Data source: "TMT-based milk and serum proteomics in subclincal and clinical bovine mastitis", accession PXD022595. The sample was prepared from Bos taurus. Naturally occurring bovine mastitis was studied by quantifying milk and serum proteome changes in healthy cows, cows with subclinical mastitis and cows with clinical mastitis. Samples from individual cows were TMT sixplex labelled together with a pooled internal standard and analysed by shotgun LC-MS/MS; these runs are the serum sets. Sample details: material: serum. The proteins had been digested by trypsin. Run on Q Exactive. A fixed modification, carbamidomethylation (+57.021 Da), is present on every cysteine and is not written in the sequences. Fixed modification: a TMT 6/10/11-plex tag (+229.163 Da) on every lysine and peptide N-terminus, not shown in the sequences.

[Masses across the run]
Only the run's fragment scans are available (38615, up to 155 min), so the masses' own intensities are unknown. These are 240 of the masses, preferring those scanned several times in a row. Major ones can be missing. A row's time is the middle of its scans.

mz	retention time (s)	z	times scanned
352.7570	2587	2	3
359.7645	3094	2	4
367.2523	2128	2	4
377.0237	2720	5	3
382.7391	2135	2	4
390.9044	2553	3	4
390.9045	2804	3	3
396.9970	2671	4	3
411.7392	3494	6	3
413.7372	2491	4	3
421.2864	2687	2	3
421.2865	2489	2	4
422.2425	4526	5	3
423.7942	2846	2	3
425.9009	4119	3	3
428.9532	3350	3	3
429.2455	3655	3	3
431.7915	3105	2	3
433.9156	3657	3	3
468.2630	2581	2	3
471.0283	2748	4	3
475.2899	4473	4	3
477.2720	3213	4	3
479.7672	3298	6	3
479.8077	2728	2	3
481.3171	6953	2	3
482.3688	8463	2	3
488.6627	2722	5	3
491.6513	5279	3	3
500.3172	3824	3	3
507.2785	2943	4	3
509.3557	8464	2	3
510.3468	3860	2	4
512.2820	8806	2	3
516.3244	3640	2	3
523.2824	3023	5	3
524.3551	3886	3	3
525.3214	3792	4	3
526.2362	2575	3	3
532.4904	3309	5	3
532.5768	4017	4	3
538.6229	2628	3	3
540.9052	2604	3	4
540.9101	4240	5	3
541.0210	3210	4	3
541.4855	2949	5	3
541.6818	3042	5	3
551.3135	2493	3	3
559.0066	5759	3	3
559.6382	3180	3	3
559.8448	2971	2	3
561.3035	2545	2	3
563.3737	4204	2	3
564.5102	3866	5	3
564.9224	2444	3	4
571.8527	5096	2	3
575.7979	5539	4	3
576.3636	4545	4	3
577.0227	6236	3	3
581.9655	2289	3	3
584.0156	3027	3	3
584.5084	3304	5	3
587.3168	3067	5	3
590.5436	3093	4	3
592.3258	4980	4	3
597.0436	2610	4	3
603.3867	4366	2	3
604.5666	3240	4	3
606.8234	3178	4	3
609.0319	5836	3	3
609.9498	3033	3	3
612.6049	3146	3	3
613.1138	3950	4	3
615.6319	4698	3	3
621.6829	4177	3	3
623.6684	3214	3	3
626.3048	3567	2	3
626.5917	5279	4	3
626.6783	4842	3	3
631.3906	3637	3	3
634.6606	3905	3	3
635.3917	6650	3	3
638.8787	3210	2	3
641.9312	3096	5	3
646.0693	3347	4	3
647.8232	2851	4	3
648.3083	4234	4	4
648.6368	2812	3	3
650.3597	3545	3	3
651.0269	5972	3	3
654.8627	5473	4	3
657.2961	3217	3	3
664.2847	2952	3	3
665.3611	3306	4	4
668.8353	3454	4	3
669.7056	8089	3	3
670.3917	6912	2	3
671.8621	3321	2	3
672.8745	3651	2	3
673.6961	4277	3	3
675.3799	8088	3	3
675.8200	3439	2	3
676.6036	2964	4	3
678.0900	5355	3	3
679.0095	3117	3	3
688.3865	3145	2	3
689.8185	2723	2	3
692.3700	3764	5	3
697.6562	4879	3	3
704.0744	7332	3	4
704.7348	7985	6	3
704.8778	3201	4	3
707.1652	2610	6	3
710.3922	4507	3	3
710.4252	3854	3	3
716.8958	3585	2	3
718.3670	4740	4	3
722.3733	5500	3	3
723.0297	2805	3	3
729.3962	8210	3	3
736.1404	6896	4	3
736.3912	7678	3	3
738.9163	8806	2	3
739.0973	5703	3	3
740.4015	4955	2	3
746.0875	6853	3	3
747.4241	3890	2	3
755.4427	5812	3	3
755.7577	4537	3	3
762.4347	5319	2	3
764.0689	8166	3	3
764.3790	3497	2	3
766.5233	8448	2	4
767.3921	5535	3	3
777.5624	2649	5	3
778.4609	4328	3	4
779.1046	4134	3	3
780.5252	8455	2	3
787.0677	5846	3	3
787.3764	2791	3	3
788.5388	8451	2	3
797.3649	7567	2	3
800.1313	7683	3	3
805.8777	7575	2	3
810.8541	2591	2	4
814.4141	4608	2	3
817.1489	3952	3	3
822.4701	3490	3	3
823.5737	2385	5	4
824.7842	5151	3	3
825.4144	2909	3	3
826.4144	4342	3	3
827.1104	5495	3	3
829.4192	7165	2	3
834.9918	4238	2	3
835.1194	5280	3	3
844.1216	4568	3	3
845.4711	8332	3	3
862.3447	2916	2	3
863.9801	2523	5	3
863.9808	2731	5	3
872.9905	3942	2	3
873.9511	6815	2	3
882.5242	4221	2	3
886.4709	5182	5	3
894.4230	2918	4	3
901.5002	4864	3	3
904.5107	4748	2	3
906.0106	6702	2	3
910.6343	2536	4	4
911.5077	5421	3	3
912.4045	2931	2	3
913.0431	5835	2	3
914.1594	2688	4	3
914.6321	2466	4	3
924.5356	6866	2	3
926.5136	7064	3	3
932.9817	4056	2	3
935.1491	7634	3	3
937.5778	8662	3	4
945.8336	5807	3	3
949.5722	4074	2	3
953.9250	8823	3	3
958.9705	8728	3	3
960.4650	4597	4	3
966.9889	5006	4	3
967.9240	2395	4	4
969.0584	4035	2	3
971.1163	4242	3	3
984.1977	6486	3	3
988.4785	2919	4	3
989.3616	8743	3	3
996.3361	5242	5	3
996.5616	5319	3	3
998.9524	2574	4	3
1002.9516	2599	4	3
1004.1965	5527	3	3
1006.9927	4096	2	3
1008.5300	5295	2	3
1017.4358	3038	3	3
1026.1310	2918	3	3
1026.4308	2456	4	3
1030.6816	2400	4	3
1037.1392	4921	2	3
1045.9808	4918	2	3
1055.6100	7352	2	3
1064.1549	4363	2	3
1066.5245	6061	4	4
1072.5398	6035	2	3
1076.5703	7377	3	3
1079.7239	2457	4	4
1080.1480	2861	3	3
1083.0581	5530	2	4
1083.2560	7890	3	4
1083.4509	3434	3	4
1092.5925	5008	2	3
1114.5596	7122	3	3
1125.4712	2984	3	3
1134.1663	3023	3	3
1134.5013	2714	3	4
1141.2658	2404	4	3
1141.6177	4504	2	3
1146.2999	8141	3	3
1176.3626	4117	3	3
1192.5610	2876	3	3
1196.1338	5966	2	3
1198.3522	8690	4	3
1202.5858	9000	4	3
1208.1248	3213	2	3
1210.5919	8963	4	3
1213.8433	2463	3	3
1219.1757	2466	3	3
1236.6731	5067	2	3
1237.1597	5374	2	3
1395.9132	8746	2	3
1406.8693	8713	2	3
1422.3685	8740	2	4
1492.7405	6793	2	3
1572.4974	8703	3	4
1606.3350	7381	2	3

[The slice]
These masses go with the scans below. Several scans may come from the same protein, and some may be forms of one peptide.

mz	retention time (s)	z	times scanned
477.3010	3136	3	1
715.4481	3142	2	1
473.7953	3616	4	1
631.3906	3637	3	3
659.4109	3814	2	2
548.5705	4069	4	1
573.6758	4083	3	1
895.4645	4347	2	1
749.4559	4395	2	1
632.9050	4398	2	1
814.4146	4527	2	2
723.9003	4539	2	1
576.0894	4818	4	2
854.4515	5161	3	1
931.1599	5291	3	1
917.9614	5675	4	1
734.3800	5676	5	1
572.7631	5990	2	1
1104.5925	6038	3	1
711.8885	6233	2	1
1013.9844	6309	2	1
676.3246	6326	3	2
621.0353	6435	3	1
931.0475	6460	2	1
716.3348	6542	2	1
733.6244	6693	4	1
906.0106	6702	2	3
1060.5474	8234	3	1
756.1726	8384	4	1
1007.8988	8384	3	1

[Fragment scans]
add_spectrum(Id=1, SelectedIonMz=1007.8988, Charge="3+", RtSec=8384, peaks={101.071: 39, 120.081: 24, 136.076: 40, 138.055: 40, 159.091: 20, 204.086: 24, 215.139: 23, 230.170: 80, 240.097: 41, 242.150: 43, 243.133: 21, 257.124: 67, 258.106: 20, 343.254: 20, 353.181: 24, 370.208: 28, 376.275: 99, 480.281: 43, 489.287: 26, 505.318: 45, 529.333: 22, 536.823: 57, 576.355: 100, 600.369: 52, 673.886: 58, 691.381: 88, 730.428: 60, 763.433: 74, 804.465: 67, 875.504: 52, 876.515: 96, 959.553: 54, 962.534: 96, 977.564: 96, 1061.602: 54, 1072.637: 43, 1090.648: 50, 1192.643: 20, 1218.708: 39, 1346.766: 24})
Best hit: LWAYLTIQQLLEQMVSALDAEK
Assignment confidence: 99%
Runners-up: none
From: Inter-alpha-trypsin inhibitor heavy chain H4 (ITIH4, Q3T052)
Ions assigned: 376.275 y1; 505.318 y2; 576.355 y3; 691.381 y4; 804.465 y5; 875.504 y6; 962.534 y7; 1061.602 y8; 1192.643 y9; 343.254 b1; 529.333 b2; 600.369 b3; 763.433 b4; 876.515 b5; 977.564 b6; 1090.648 b7; 1218.708 b8; 1346.766 b9; 959.553 b6-H2O; 1072.637 b7-H2O; 215.139 internal-LT; 240.097 internal-EQ-H2O; 242.150 internal-IQ; 243.133 internal-LE; 257.124 internal-QQ; 258.106 internal-EQ; 370.208 internal-IQQ; 101.071 Imm-Q; 136.076 Imm-Y; 159.091 Imm-W; 230.170 cleaved tag

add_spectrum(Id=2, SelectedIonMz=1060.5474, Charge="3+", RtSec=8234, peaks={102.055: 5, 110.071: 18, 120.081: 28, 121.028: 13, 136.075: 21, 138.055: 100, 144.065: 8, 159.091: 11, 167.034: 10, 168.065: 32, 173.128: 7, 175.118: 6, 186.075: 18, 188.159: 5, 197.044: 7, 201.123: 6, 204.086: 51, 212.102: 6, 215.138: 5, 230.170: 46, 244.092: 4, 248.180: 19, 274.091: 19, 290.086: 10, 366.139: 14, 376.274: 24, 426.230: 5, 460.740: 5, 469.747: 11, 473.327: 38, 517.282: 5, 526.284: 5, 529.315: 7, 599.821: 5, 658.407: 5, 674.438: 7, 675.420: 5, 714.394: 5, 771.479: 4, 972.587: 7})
Best hit: AIN(deam)GQHSLFCLGFGFDVSYAFLEK
Assignment confidence: 70%
Runners-up: none
From: Inter-alpha-trypsin inhibitor heavy chain H4 (ITIH4, Q3T052), if the peptide is right
Ions assigned: 376.274 y1; 529.315 b3; 714.394 b5; 426.230 b6++; 469.747 b7++; 526.284 b8++; 599.821 b9++; 460.740 b7-H2O++; 517.282 b8-H2O++; 102.055 Imm-E; 110.071 Imm-H; 120.081 Imm-F; 136.075 Imm-Y; 230.170 cleaved tag

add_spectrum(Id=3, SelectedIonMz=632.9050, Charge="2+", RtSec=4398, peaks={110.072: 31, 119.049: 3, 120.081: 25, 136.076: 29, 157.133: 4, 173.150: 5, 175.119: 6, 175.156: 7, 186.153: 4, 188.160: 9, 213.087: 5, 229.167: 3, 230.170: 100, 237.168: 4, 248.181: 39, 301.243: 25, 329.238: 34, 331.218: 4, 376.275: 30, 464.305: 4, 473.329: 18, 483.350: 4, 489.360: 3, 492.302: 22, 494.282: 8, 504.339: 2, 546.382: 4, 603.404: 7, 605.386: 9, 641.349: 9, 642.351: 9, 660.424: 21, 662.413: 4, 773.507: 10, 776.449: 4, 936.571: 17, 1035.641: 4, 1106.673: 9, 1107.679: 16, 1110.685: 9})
Best hit: VYLGGGLK
Assignment confidence: 99%
Runners-up: none
From: a variant or close relative of Inter-alpha-trypsin inhibitor heavy chain H4 (ITIH4, Q3T052)
Ions assigned: 376.275 y1; 489.360 y2; 546.382 y3; 603.404 y4; 660.424 y5; 773.507 y6; 936.571 y7; 329.238 b1; 492.302 b2; 605.386 b3; 662.413 b4; 776.449 b6; 301.243 a1; 464.305 a2; 136.076 Imm-Y; 230.170 cleaved tag

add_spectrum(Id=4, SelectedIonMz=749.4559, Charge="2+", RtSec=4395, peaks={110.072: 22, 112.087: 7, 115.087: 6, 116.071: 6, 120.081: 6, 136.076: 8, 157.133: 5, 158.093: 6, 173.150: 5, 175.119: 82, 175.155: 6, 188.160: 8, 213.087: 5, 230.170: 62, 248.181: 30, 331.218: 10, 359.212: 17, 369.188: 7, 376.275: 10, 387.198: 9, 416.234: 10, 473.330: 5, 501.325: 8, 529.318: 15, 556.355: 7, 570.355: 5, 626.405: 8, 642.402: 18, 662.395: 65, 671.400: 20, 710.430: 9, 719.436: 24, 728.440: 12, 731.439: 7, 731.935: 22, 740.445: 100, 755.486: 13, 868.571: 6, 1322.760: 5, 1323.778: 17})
Best hit: EGLLLLSRPDR
Assignment confidence: 90%
Runners-up: none
From: Inter-alpha-trypsin inhibitor heavy chain H4 (ITIH4, Q3T052)
Ions assigned: 175.119 y1; 387.198 y3; 359.212 b1; 416.234 b2; 529.318 b3; 642.402 b4; 755.486 b5; 868.571 b6; 556.355 b8++; 1323.778 b10; 662.395 b10++; 158.093 y1-NH3; 369.188 y3-H2O; 331.218 a1; 501.325 a3; 740.445 p-H2O++; 213.087 internal-PD; 112.087 Imm-R-NH3; 230.170 cleaved tag

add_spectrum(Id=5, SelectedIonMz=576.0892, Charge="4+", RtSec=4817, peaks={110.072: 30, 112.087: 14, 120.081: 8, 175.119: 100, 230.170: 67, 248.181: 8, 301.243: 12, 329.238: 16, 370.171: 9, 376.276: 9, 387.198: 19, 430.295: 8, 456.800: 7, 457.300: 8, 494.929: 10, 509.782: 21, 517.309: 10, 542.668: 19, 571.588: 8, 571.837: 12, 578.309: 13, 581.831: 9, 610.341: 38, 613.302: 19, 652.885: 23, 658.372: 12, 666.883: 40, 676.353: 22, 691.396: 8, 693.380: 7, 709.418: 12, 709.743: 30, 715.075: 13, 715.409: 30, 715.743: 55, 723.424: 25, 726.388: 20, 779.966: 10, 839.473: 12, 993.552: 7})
Best hit: VTMDKEGLLLLSRPDR
Assignment confidence: 99%
Runners-up: none
From: Inter-alpha-trypsin inhibitor heavy chain H4 (ITIH4, Q3T052)
Ions assigned: 175.119 y1; 387.198 y3; 542.668 y12+++; 658.372 y15+++; 329.238 b1; 676.353 b4; 517.309 b5++; 581.831 b6++; 610.341 b7++; 666.883 b8++; 723.424 b9++; 779.966 b10++; 709.743 b15+++; 370.171 y3-NH3; 613.302 y5-NH3; 726.388 y6-NH3; 839.473 y7-NH3; 301.243 a1; 571.588 p-H2O++++; 571.837 p-NH3++++; 112.087 Imm-R-NH3; 230.170 cleaved tag

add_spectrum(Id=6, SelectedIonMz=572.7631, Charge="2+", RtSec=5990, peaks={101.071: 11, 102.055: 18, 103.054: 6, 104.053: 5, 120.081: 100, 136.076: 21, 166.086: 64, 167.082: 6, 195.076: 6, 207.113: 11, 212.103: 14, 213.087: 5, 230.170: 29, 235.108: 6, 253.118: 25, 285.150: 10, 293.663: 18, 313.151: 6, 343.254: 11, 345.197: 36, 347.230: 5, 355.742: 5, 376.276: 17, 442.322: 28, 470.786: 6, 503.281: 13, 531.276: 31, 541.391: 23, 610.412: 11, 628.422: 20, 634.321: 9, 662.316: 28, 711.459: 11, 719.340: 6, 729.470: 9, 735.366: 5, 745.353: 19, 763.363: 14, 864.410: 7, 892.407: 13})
Best hit: DWMTESF
Assignment confidence: 99%
Runners-up: none
From: Apolipoprotein C-III (APOC3, P19035)
Ions assigned: 166.086 y1; 253.118 y2; 345.197 b1; 531.276 b2; 662.316 b3; 763.363 b4; 892.407 b5; 235.108 y2-H2O; 745.353 b4-H2O; 503.281 a2; 634.321 a3; 735.366 a4; 864.410 a5; 102.055 Imm-E; 104.053 Imm-M; 120.081 Imm-F; 230.170 cleaved tag

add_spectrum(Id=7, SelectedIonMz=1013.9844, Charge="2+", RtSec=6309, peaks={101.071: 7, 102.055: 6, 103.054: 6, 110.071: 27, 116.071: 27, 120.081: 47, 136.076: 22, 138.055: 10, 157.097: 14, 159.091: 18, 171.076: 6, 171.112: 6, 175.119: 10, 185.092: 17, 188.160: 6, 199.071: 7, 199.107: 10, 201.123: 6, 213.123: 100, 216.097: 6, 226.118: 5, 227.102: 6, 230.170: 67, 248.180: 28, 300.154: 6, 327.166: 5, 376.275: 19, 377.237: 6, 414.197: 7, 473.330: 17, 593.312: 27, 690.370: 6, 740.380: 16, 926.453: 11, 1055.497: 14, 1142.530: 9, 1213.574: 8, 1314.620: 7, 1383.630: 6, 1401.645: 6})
Best hit: FTDFWESATSPTQSPP
Assignment confidence: 99%
Runners-up: none
From: Apolipoprotein C-III (APOC3, P19035)
Ions assigned: 116.071 y1; 213.123 y2; 300.154 y3; 377.237 b1; 593.312 b3; 740.380 b4; 926.453 b5; 1055.497 b6; 1142.530 b7; 1213.574 b8; 1314.620 b9; 1401.645 b10; 1383.630 b10-H2O; 157.097 internal-SP-CO; 171.112 internal-PT-CO; 185.092 internal-SP; 199.107 internal-PT; 216.097 internal-QS; 327.166 internal-PTQ; 414.197 internal-SPTQ; 101.071 Imm-Q; 102.055 Imm-E; 120.081 Imm-F; 159.091 Imm-W; 230.170 cleaved tag

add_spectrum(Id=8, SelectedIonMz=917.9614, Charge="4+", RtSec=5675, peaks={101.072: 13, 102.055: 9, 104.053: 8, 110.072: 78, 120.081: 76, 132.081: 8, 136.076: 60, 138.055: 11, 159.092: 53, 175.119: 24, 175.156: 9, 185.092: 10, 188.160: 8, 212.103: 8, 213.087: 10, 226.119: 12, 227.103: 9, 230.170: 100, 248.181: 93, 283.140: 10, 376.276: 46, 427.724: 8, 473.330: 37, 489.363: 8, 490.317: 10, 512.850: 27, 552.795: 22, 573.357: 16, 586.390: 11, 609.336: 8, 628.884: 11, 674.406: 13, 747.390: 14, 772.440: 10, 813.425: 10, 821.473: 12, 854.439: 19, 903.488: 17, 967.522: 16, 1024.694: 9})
Best hit: HLQMDIHIFEPQ(deam)GISFLETESTFM(ox)TNK
Assignment confidence: 35%
Runners-up: HLQMDIHIFEPQGISFLETESTFM(ox)TNK with an M+1 precursor 35%; HLQMDIHIFEPQGISFLETESTFM(ox)TN(deam)K 20%
The 1 Da shift has two readings: isotope or deamidation.
From: Inter-alpha-trypsin inhibitor heavy chain H4 (ITIH4, Q3T052)
Ions assigned under the best match: 376.276 y1; 490.317 y2; 854.439 b5; 427.724 b5++; 967.522 b6; 552.795 b7++; 609.336 b8++; 747.390 b10++; 573.357 y3-H2O; 674.406 y4-CH4SO; 821.473 y5-CH4SO; 101.072 Imm-Q; 102.055 Imm-E; 104.053 Imm-M; 110.072 Imm-H; 120.081 Imm-F; 230.170 cleaved tag

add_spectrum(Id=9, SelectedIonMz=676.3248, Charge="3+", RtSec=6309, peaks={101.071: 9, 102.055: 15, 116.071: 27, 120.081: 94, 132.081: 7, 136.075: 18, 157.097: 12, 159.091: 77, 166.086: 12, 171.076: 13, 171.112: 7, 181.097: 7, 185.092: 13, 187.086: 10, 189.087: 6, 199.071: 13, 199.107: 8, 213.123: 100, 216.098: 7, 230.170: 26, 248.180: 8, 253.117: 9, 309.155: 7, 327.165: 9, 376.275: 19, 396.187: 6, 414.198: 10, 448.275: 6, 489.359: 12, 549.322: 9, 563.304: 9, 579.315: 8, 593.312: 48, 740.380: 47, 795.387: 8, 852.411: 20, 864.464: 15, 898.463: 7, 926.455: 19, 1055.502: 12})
Same neutral mass as scan 7, in a different charge state and at about the same time. Shared peaks include that scan's b3, b4, b5, b6, y1 and y2.
Best hit: FTDFWESATSPTQSPP
Assignment confidence: 90%
Runners-up: none
From: Apolipoprotein C-III (APOC3, P19035)
Ions assigned: 116.071 y1; 213.123 y2; 593.312 b3; 740.380 b4; 926.455 b5; 1055.502 b6; 898.463 a5; 157.097 internal-SP-CO; 171.076 internal-TS-H2O; 171.112 internal-PT-CO; 181.097 internal-PT-H2O; 185.092 internal-SP; 189.087 internal-TS; 199.107 internal-PT; 216.098 internal-QS; 309.155 internal-PTQ-H2O; 327.165 internal-PTQ; 414.198 internal-SPTQ; 101.071 Imm-Q; 102.055 Imm-E; 120.081 Imm-F; 159.091 Imm-W; 230.170 cleaved tag

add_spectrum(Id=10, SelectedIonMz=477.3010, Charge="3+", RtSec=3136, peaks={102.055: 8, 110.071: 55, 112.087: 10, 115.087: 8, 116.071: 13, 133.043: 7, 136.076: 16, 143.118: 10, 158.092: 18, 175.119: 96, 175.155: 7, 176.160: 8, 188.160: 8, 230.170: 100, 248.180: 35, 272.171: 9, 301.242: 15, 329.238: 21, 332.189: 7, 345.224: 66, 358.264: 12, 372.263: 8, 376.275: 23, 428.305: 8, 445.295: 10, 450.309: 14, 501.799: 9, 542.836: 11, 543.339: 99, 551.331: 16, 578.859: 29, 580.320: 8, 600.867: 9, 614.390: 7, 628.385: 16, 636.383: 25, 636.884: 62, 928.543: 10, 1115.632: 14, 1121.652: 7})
Best hit: VVNKADAVR
Assignment confidence: 99%
Runners-up: none
From: Inter-alpha-trypsin inhibitor heavy chain H4 (ITIH4, Q3T052)
Ions assigned: 175.119 y1; 345.224 y3; 501.799 y7++; 551.331 y8++; 329.238 b1; 428.305 b2; 450.309 b4++; 543.339 b6++; 578.859 b7++; 628.385 b8++; 158.092 y1-NH3; 301.242 a1; 112.087 Imm-R-NH3; 230.170 cleaved tag

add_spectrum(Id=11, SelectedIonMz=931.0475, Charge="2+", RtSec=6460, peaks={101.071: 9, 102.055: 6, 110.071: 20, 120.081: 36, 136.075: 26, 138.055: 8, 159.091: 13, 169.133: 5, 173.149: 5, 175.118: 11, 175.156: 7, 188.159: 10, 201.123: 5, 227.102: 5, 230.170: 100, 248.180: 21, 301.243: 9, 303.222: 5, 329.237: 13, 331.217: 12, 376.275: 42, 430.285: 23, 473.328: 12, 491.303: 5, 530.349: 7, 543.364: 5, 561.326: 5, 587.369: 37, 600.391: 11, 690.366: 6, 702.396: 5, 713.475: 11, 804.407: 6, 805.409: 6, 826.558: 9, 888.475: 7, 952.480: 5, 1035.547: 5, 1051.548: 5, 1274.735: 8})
Best hit: VTIGLLFWDGPGK
Assignment confidence: 90%
Runners-up: none
From: Inter-alpha-trypsin inhibitor heavy chain H4 (ITIH4, Q3T052)
Ions assigned: 376.275 y1; 530.349 y3; 587.369 y4; 702.396 y5; 888.475 y6; 1035.547 y7; 329.237 b1; 430.285 b2; 543.364 b3; 600.391 b4; 713.475 b5; 826.558 b6; 1274.735 b9; 301.243 a1; 120.081 Imm-F; 159.091 Imm-W; 230.170 cleaved tag

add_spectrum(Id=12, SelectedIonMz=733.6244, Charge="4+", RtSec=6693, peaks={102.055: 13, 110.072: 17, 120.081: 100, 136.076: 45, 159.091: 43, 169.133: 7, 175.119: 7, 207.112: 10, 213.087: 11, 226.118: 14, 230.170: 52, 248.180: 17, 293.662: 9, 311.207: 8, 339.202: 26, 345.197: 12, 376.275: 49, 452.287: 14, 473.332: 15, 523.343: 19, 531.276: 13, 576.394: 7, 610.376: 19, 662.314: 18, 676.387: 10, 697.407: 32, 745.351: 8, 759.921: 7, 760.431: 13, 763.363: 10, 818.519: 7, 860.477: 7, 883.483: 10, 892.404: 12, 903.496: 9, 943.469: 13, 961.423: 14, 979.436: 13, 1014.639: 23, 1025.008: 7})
Against scan 6, the neutral mass is about 1786.96 Da heavier. Recurring here: scan 6's b1, b2, b3, b4 and b5.
Best hit: DWMTESFSSLKDYWSSFK
Assignment confidence: 99%
Runners-up: none
From: Apolipoprotein C-III (APOC3, P19035)
Ions assigned: 376.275 y1; 523.343 y2; 610.376 y3; 697.407 y4; 883.483 y5; 759.921 y8++; 903.496 y11++; 345.197 b1; 531.276 b2; 662.314 b3; 763.363 b4; 892.404 b5; 979.436 b6; 943.469 b12++; 1025.008 b13++; 745.351 b4-H2O; 961.423 b6-H2O; 102.055 Imm-E; 120.081 Imm-F; 136.076 Imm-Y; 159.091 Imm-W; 230.170 cleaved tag

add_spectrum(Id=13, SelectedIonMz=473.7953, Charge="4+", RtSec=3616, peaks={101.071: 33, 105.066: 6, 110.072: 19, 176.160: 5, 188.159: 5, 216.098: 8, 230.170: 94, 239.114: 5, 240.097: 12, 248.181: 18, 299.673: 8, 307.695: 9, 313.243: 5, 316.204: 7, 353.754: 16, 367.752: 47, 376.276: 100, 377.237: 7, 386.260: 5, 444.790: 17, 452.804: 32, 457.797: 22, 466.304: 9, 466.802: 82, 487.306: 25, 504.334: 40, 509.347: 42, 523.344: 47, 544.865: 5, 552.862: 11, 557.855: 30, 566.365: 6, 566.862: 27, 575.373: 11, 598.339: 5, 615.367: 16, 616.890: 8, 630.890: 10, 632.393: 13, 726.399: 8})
Best hit: FKPTLSQQQK
Assignment confidence: 99%
Runners-up: none
From: Inter-alpha-trypsin inhibitor heavy chain H4 (ITIH4, Q3T052)
Ions assigned: 376.276 y1; 504.334 y2; 632.393 y3; 377.237 b1; 367.752 b2++; 466.802 b4++; 523.344 b5++; 566.862 b6++; 630.890 b7++; 487.306 y2-NH3; 615.367 y3-NH3; 457.797 b4-H2O++; 557.855 b6-H2O++; 216.098 internal-SQ; 101.071 Imm-Q; 230.170 cleaved tag

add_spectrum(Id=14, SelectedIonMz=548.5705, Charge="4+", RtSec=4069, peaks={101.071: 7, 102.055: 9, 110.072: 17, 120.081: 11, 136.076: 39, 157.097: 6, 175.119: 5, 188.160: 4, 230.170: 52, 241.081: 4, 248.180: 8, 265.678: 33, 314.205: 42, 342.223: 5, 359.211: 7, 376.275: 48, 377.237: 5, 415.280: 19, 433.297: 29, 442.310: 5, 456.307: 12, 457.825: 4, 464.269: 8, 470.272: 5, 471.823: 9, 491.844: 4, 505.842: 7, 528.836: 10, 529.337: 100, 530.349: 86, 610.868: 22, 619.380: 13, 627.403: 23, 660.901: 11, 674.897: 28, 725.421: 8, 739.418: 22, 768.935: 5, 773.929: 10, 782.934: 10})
Best hit: ELKLDYQESPPGK
Assignment confidence: 99%
Runners-up: none
From: Inter-alpha-trypsin inhibitor heavy chain H4 (ITIH4, Q3T052)
Ions assigned: 376.275 y1; 433.297 y2; 530.349 y3; 265.678 y3++; 627.403 y4; 314.205 y4++; 359.211 b1; 415.280 b3++; 471.823 b4++; 529.337 b5++; 610.868 b6++; 674.897 b7++; 739.418 b8++; 782.934 b9++; 773.929 b9-H2O++; 101.071 Imm-Q; 102.055 Imm-E; 136.076 Imm-Y; 230.170 cleaved tag

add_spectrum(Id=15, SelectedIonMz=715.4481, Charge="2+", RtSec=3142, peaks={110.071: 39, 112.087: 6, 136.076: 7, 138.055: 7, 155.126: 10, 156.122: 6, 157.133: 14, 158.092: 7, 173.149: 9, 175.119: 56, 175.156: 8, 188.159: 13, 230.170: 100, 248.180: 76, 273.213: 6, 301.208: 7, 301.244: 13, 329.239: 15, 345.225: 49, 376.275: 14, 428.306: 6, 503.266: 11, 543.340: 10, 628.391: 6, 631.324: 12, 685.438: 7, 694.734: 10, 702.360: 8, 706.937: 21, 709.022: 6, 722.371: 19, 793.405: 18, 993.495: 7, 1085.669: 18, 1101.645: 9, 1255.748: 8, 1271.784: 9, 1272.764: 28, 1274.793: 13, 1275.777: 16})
The same neutral mass as scan 10, in a different charge state and at about the same time. Shared peaks include that scan's b1, b2, b6++, b8++, y1 and y3.
Best hit: VVNKADAVR
Assignment confidence: 95%
Runners-up: none
From: Inter-alpha-trypsin inhibitor heavy chain H4 (ITIH4, Q3T052)
Ions assigned: 175.119 y1; 345.225 y3; 1101.645 y8; 329.239 b1; 428.306 b2; 1085.669 b6; 543.340 b6++; 628.391 b8++; 158.092 y1-NH3; 301.244 a1; 706.937 p-NH3++; 112.087 Imm-R-NH3; 230.170 cleaved tag

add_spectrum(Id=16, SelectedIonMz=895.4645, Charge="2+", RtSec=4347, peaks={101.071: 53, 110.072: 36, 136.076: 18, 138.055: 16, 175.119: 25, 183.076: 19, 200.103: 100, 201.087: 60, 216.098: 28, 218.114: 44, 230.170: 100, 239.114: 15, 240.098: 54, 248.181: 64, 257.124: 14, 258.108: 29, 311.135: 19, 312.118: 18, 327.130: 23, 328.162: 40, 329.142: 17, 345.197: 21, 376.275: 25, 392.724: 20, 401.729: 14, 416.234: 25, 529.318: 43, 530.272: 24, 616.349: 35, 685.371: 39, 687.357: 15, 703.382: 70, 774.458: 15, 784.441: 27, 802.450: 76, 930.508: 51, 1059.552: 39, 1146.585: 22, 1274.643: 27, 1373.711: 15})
Best hit: DALSSVQESQVAQQA
Assignment confidence: 99%
Runners-up: none
From: Apolipoprotein C-III (APOC3, P19035)
Ions assigned: 218.114 y2; 345.197 b1; 416.234 b2; 529.318 b3; 616.349 b4; 703.382 b5; 802.450 b6; 930.508 b7; 1059.552 b8; 1146.585 b9; 1274.643 b10; 1373.711 b11; 200.103 y2-H2O; 201.087 y2-NH3; 328.162 y3-H2O; 329.142 y3-NH3; 685.371 b5-H2O; 784.441 b6-H2O; 774.458 a6; 216.098 internal-SQ; 240.098 internal-QE-H2O; 257.124 internal-QQ; 258.108 internal-QE; 101.071 Imm-Q; 230.170 cleaved tag

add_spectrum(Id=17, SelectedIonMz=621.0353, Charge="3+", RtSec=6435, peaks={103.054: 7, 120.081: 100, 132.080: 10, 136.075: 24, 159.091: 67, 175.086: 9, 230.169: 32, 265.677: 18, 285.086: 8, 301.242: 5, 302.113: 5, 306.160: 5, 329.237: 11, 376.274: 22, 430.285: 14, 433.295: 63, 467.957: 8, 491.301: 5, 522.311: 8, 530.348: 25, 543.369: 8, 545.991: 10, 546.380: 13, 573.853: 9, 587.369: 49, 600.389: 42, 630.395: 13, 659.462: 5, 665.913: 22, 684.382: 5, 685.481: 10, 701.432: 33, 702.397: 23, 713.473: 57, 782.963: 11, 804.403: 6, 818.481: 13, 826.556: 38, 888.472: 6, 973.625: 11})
Same neutral mass as scan 11, in a different charge state and at about the same time. Shared peaks include that scan's b4, b5, b6, y1, y3, y4, y5 and y6.
Best hit: VTIGLLFWDGPGK
Assignment confidence: 99%
Runners-up: none
From: Inter-alpha-trypsin inhibitor heavy chain H4 (ITIH4, Q3T052)
Ions assigned: 376.274 y1; 433.295 y2; 530.348 y3; 265.677 y3++; 587.369 y4; 702.397 y5; 888.472 y6; 329.237 b1; 430.285 b2; 543.369 b3; 600.389 b4; 713.473 b5; 826.556 b6; 973.625 b7; 684.382 y5-H2O; 301.242 a1; 685.481 a5; 302.113 internal-WD; 120.081 Imm-F; 159.091 Imm-W; 230.169 cleaved tag

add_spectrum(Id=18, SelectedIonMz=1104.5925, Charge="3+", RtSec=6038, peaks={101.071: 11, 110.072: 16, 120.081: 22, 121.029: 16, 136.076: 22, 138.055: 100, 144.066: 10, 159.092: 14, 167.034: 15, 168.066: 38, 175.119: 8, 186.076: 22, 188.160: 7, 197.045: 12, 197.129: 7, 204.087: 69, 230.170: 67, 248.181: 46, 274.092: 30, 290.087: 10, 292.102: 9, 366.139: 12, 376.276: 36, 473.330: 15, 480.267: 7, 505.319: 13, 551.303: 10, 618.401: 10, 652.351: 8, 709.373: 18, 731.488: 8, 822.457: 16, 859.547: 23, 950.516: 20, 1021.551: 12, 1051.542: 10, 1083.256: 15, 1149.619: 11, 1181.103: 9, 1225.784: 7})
Best hit: SYATGIQAQGGTNINDAMLM(ox)AVQLLEK
Assignment confidence: 60%
Runners-up: SYATGIQAQGGTNINDAM(ox)LMAVQLLEK 30%
Same sequence; the site is what is uncertain.
From: Inter-alpha-trypsin inhibitor heavy chain H4 (ITIH4, Q3T052)
Ions assigned under the best match: 376.276 y1; 505.319 y2; 618.401 y3; 731.488 y4; 859.547 y5; 480.267 b2; 551.303 b3; 652.351 b4; 709.373 b5; 822.457 b6; 950.516 b7; 1021.551 b8; 1149.619 b9; 1083.256 p-CH4SO+++; 101.071 Imm-Q; 136.076 Imm-Y; 230.170 cleaved tag

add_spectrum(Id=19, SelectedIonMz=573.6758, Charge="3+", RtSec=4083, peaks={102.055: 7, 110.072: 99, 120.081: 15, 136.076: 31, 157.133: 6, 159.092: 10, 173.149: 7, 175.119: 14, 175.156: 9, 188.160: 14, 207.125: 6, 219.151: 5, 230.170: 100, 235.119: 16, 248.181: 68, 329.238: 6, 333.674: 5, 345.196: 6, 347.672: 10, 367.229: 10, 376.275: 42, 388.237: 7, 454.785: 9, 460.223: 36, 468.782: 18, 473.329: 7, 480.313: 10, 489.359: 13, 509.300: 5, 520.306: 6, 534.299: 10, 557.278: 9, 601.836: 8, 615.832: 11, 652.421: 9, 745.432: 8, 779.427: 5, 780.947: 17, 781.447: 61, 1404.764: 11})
Best hit: GKYEMYLK
Assignment confidence: 99%
Runners-up: none
From: Inter-alpha-trypsin inhibitor heavy chain H3 (ITIH3, P56652)
Ions assigned: 376.275 y1; 489.359 y2; 652.421 y3; 468.782 b4++; 534.299 b5++; 615.832 b6++; 102.055 Imm-E; 136.076 Imm-Y; 230.170 cleaved tag

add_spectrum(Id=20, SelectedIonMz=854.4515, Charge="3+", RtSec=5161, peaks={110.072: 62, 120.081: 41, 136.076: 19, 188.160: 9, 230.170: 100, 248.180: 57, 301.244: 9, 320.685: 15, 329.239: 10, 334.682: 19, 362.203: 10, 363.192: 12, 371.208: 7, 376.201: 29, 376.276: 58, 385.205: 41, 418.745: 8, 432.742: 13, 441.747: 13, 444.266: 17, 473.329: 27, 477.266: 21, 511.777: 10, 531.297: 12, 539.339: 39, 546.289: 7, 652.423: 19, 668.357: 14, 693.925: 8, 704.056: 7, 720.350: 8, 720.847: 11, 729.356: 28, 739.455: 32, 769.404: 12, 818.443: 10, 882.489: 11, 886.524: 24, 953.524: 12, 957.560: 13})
Best hit: VDSHTLASSNTDFAFSLYK
Assignment confidence: 99%
Runners-up: none
From: Serpin A3-5 (SERPINA3-5, A2I7N1)
Ions assigned: 376.276 y1; 539.339 y2; 652.423 y3; 739.455 y4; 886.524 y5; 957.560 y6; 329.239 b1; 444.266 b2; 531.297 b3; 668.357 b4; 334.682 b4++; 769.404 b5; 385.205 b5++; 882.489 b6; 441.747 b6++; 953.524 b7; 477.266 b7++; 729.356 b12++; 376.201 b5-H2O++; 432.742 b6-H2O++; 511.777 b8-H2O++; 720.350 b12-H2O++; 720.847 b12-NH3++; 301.244 a1; 110.072 Imm-H; 120.081 Imm-F; 136.076 Imm-Y; 230.170 cleaved tag

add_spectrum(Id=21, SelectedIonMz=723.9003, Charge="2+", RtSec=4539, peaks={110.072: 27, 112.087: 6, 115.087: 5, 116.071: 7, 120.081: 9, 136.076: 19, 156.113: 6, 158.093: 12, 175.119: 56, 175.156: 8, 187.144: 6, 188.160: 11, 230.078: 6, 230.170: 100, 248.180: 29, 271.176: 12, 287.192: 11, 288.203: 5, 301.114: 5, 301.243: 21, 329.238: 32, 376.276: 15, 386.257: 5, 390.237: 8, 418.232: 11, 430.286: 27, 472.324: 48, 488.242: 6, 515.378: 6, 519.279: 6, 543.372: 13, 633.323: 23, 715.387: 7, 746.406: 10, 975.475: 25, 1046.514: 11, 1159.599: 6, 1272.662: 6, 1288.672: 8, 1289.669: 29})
Best hit: GMTNINDALLR
Assignment confidence: 99%
Runners-up: none
From: Inter-alpha-trypsin inhibitor heavy chain H3 (ITIH3, P56652)
Ions assigned: 175.119 y1; 288.203 y2; 472.324 y4; 287.192 b1; 418.232 b2; 519.279 b3; 633.323 b4; 746.406 b5; 975.475 b7; 1046.514 b8; 1159.599 b9; 158.093 y1-NH3; 271.176 y2-NH3; 390.237 a2; 715.387 p-NH3++; 301.114 internal-NDA; 112.087 Imm-R-NH3; 230.170 cleaved tag

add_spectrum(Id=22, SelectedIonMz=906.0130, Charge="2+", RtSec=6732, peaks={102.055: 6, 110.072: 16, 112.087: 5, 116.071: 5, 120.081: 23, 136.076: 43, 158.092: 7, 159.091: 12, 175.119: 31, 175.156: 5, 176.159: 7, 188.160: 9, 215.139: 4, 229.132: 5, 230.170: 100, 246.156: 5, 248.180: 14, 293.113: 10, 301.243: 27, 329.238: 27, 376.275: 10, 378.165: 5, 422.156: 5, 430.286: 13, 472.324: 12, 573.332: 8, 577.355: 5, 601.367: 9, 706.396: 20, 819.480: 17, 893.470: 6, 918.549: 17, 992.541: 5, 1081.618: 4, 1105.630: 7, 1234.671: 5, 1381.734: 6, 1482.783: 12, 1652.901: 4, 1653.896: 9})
Best hit: VTFELVYEELLAR
Assignment confidence: 99%
Runners-up: none
From: Inter-alpha-trypsin inhibitor heavy chain H4 (ITIH4, Q3T052)
Ions assigned: 175.119 y1; 246.156 y2; 472.324 y4; 601.367 y5; 893.470 y7; 992.541 y8; 1105.630 y9; 1234.671 y10; 1381.734 y11; 1482.783 y12; 329.238 b1; 430.286 b2; 577.355 b3; 706.396 b4; 819.480 b5; 918.549 b6; 1081.618 b7; 158.092 y1-NH3; 229.132 y2-NH3; 301.243 a1; 293.113 internal-YE; 378.165 internal-TFE; 422.156 internal-YEE; 102.055 Imm-E; 112.087 Imm-R-NH3; 120.081 Imm-F; 136.076 Imm-Y; 230.170 cleaved tag

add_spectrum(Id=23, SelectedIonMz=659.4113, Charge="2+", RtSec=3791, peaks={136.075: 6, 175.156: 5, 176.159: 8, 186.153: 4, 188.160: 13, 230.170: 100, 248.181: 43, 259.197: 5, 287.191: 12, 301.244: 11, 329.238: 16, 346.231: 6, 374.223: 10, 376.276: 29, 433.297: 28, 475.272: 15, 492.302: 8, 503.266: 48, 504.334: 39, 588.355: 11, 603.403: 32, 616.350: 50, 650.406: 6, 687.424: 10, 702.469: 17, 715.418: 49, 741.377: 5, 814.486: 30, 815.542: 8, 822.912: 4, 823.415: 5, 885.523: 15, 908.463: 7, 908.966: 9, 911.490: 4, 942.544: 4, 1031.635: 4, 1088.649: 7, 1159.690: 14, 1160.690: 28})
Best hit: GSELVVAGK
Assignment confidence: 50%
Runners-up: GSEIVVAGK 50%
These differ only by I and L, which have the same mass.
From: Inter-alpha-trypsin inhibitor heavy chain H4 (ITIH4, Q3T052)
Ions assigned under the best match: 376.276 y1; 433.297 y2; 504.334 y3; 603.403 y4; 702.469 y5; 1031.635 y8; 287.191 b1; 374.223 b2; 503.266 b3; 616.350 b4; 715.418 b5; 814.486 b6; 885.523 b7; 942.544 b8; 259.197 a1; 346.231 a2; 475.272 a3; 588.355 a4; 687.424 a5; 650.406 p-H2O++; 230.170 cleaved tag

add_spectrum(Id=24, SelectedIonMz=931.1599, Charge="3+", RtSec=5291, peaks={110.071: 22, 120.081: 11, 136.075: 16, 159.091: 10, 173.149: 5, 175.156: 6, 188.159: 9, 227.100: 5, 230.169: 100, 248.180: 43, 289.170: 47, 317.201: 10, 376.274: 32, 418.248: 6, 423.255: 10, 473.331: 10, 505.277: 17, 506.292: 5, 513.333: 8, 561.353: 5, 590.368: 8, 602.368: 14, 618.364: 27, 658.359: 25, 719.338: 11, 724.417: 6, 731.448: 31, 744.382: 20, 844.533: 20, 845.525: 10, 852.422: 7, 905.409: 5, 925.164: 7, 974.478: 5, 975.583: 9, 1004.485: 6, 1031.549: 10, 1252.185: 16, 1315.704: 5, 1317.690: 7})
Best hit: STSIIIMLTDGDANVGESRPEK
Assignment confidence: 90%
Runners-up: none
From: Inter-alpha-trypsin inhibitor heavy chain H3 (ITIH3, P56652)
Ions assigned: 376.274 y1; 602.368 y3; 423.255 y5++; 1315.704 y10; 658.359 y10++; 744.382 y12++; 852.422 y14++; 974.478 y16++; 317.201 b1; 418.248 b2; 505.277 b3; 618.364 b4; 731.448 b5; 844.533 b6; 975.583 b7; 590.368 a4; 925.164 p-H2O+++; 227.100 internal-PE; 230.169 cleaved tag

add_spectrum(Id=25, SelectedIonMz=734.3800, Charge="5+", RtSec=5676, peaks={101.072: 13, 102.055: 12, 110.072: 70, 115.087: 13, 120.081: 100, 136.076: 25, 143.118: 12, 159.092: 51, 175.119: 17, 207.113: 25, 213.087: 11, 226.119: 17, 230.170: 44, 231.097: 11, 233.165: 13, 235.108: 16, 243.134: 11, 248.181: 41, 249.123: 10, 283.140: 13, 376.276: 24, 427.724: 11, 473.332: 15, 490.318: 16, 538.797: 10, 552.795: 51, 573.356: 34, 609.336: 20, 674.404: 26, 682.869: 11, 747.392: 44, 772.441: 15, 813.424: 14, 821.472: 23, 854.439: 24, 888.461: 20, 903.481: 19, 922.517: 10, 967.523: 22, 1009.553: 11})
Best hit: HLQMDIHIFEPQGISFLETESTFM(ox)TNK
Assignment confidence: 90%
Runners-up: none
From: Inter-alpha-trypsin inhibitor heavy chain H4 (ITIH4, Q3T052)
Ions assigned: 376.276 y1; 490.318 y2; 854.439 b5; 427.724 b5++; 967.523 b6; 552.795 b7++; 609.336 b8++; 682.869 b9++; 747.392 b10++; 888.461 b13++; 573.356 y3-H2O; 674.404 y4-CH4SO; 821.472 y5-CH4SO; 922.517 y6-CH4SO; 1009.553 y7-CH4SO; 207.113 internal-SF-CO; 213.087 internal-ET-H2O; 226.119 internal-PQ; 231.097 internal-ET; 235.108 internal-SF; 243.134 internal-LE; 249.123 internal-TF; 283.140 internal-PQG; 101.072 Imm-Q; 102.055 Imm-E; 110.072 Imm-H; 120.081 Imm-F; 230.170 cleaved tag

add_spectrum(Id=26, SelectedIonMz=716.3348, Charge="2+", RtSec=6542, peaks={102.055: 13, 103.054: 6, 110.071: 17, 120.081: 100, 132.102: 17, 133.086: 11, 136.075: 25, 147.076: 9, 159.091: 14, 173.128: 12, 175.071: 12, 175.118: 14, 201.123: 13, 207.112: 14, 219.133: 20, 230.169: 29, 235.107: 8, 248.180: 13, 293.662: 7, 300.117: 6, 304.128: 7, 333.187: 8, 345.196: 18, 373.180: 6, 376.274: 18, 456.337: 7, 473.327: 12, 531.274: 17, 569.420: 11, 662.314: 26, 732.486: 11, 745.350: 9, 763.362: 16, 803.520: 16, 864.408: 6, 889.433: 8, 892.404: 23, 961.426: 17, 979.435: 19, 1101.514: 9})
Against scan 6, the neutral mass is about 287.14 Da heavier. The peaks in common include scan 6's b1, b2, b3, b4 and b5.
Best hit: DWMTESFSSL
Assignment confidence: 99%
Runners-up: none
From: Apolipoprotein C-III (APOC3, P19035)
Ions assigned: 132.102 y1; 219.133 y2; 345.196 b1; 531.274 b2; 662.314 b3; 763.362 b4; 892.404 b5; 979.435 b6; 201.123 y2-H2O; 745.350 b4-H2O; 961.426 b6-H2O; 864.408 a5; 147.076 internal-SS-CO; 175.071 internal-SS; 207.112 internal-SF-CO; 235.107 internal-SF; 102.055 Imm-E; 120.081 Imm-F; 159.091 Imm-W; 230.169 cleaved tag

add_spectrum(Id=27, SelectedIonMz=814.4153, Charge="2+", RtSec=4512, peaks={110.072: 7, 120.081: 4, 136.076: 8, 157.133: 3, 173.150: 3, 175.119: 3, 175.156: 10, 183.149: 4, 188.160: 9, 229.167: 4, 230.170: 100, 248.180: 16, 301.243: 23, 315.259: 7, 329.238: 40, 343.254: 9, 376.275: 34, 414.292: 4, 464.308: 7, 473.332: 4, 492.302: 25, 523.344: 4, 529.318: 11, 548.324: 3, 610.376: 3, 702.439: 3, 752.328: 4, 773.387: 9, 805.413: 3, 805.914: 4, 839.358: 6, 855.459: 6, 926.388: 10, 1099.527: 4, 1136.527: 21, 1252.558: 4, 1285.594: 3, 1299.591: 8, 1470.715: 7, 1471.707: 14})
Best hit: LADEDMNSFK
Assignment confidence: 90%
Runners-up: none
From: Inter-alpha-trypsin inhibitor heavy chain H3 (ITIH3, P56652)
Ions assigned: 376.275 y1; 523.344 y2; 610.376 y3; 855.459 y5; 1099.527 y7; 1285.594 y9; 343.254 b1; 414.292 b2; 529.318 b3; 773.387 b5; 315.259 a1; 805.413 p-H2O++; 805.914 p-NH3++; 120.081 Imm-F; 230.170 cleaved tag

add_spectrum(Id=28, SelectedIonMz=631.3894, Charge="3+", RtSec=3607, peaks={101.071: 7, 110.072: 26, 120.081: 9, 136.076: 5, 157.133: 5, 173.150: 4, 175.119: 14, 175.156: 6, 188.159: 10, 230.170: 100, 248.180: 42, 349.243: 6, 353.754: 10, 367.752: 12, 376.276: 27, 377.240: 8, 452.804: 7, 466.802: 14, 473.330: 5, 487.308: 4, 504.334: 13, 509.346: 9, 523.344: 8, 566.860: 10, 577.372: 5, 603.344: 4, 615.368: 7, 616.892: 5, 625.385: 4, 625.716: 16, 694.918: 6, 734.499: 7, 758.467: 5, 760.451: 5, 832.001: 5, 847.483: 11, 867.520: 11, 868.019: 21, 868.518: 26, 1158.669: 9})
The same neutral mass as scan 13, at another charge and at about the same time. Shared peaks include scan 13's b1, b2++, b4++, b5++, b6++, y1 and y2.
Best hit: FKPTLSQQQK
Assignment confidence: 99%
Runners-up: none
From: Inter-alpha-trypsin inhibitor heavy chain H4 (ITIH4, Q3T052)
Ions assigned: 376.276 y1; 504.334 y2; 760.451 y4; 847.483 y5; 1158.669 y8; 758.467 y9++; 377.240 b1; 734.499 b2; 367.752 b2++; 466.802 b4++; 523.344 b5++; 566.860 b6++; 694.918 b8++; 487.308 y2-NH3; 615.368 y3-NH3; 349.243 a1; 625.385 p-H2O+++; 625.716 p-NH3+++; 101.071 Imm-Q; 120.081 Imm-F; 230.170 cleaved tag

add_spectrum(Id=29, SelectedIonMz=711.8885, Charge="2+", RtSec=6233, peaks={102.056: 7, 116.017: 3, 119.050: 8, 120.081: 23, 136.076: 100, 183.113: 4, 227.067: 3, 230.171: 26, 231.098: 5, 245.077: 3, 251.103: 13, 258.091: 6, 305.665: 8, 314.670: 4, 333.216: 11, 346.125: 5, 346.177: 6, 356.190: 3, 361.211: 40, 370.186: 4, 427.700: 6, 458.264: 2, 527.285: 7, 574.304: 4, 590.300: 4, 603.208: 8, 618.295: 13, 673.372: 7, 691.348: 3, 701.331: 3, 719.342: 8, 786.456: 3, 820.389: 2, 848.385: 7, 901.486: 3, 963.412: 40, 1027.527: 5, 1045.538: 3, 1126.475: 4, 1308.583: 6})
Best hit: QDTVIDGSFIV
Assignment confidence: 40%
Runners-up: QDTVLDGSFIV 40%
These differ only by I and L, which have the same mass.
From: Inter-alpha-trypsin inhibitor heavy chain H4 (ITIH4, Q3T052), if the peptide is right
Ions assigned under the best match: 574.304 b3; 673.372 b4; 786.456 b5; 901.486 b6; 1045.538 b8; 1027.527 b8-H2O; 120.081 Imm-F; 230.171 cleaved tag

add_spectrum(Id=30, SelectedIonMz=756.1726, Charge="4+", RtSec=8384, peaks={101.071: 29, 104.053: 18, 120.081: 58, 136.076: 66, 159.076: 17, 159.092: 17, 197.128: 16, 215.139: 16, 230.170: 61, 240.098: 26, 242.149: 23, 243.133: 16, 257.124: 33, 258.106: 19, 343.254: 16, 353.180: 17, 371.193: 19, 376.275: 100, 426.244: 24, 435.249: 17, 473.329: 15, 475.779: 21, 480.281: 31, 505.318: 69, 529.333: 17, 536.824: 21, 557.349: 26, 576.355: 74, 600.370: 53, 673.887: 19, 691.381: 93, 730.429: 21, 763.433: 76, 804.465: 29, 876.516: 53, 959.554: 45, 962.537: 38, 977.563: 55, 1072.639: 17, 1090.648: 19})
The same neutral mass as scan 1, at another charge and at about the same time. The peaks in common include scan 1's b6, b7, y1, y2, y3, y4, y5 and y7.
Best hit: LWAYLTIQQLLEQMVSALDAEK
Assignment confidence: 99%
Runners-up: none
From: Inter-alpha-trypsin inhibitor heavy chain H4 (ITIH4, Q3T052)
Ions assigned: 376.275 y1; 505.318 y2; 576.355 y3; 691.381 y4; 804.465 y5; 962.537 y7; 343.254 b1; 529.333 b2; 600.370 b3; 763.433 b4; 876.516 b5; 977.563 b6; 1090.648 b7; 959.554 b6-H2O; 1072.639 b7-H2O; 159.076 internal-SA; 197.128 internal-LT-H2O; 215.139 internal-LT; 240.098 internal-EQ-H2O; 242.149 internal-IQ; 243.133 internal-LE; 257.124 internal-QQ; 258.106 internal-EQ; 353.180 internal-LEQ-H2O; 371.193 internal-LEQ; 101.071 Imm-Q; 104.053 Imm-M; 136.076 Imm-Y; 159.092 Imm-W; 230.170 cleaved tag

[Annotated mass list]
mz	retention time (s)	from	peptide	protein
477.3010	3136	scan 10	VVNKADAVR	ITIH4
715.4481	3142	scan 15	VVNKADAVR	ITIH4
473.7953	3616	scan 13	FKPTLSQQQK	ITIH4
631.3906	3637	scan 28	FKPTLSQQQK	ITIH4
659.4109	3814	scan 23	GSELVVAGK (I or L uncertain)	ITIH4
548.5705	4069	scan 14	ELKLDYQESPPGK	ITIH4
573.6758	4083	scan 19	GKYEMYLK	ITIH3
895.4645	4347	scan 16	DALSSVQESQVAQQA	APOC3
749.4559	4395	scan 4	EGLLLLSRPDR	ITIH4
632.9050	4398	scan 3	VYLGGGLK	a variant or close relative of ITIH4
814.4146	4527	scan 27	LADEDMNSFK	ITIH3
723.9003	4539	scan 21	GMTNINDALLR	ITIH3
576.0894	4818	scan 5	VTMDKEGLLLLSRPDR	ITIH4
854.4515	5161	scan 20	VDSHTLASSNTDFAFSLYK	SERPINA3-5
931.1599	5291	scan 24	STSIIIMLTDGDANVGESRPEK	ITIH3
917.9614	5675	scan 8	HLQMDIHIFEPQ(deam)GISFLETESTFM(ox)TNK (uncertain)	ITIH4
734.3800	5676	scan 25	HLQMDIHIFEPQGISFLETESTFM(ox)TNK	ITIH4
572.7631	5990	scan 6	DWMTESF	APOC3
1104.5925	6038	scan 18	SYATGIQAQGGTNINDAMLM(ox)AVQLLEK (site uncertain)	ITIH4
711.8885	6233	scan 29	QDTVIDGSFIV (only a guess)	ITIH4, if the peptide is right
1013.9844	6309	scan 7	FTDFWESATSPTQSPP	APOC3
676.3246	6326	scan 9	FTDFWESATSPTQSPP	APOC3
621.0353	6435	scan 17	VTIGLLFWDGPGK	ITIH4
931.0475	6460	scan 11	VTIGLLFWDGPGK	ITIH4
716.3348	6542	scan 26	DWMTESFSSL	APOC3
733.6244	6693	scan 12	DWMTESFSSLKDYWSSFK	APOC3
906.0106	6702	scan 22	VTFELVYEELLAR	ITIH4
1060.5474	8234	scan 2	AIN(deam)GQHSLFCLGFGFDVSYAFLEK (uncertain)	ITIH4, if the peptide is right
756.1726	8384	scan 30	LWAYLTIQQLLEQMVSALDAEK	ITIH4
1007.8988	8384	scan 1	LWAYLTIQQLLEQMVSALDAEK	ITIH4

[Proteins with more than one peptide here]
- Scans 1, 3, 4, 5, 8, 10, 11, 13, 14, 15, 17, 18, 22, 23, 25, 28 and 30: 12 peptides of Inter-alpha-trypsin inhibitor heavy chain H4 (ITIH4, Q3T052) or of its close relatives. Scans 2 and 29 may belong here too.
- Scans 6, 7, 9, 12, 16 and 26: 5 peptides of Apolipoprotein C-III (APOC3, P19035). These scans cover residues 45-59, 61-78 and 81-96 of its 96 residues.
- Scans 19, 21, 24 and 27: 4 peptides of Inter-alpha-trypsin inhibitor heavy chain H3 (ITIH3, P56652). These scans cover residues 165-172, 358-368, 386-407 and 507-516 of its 891 residues.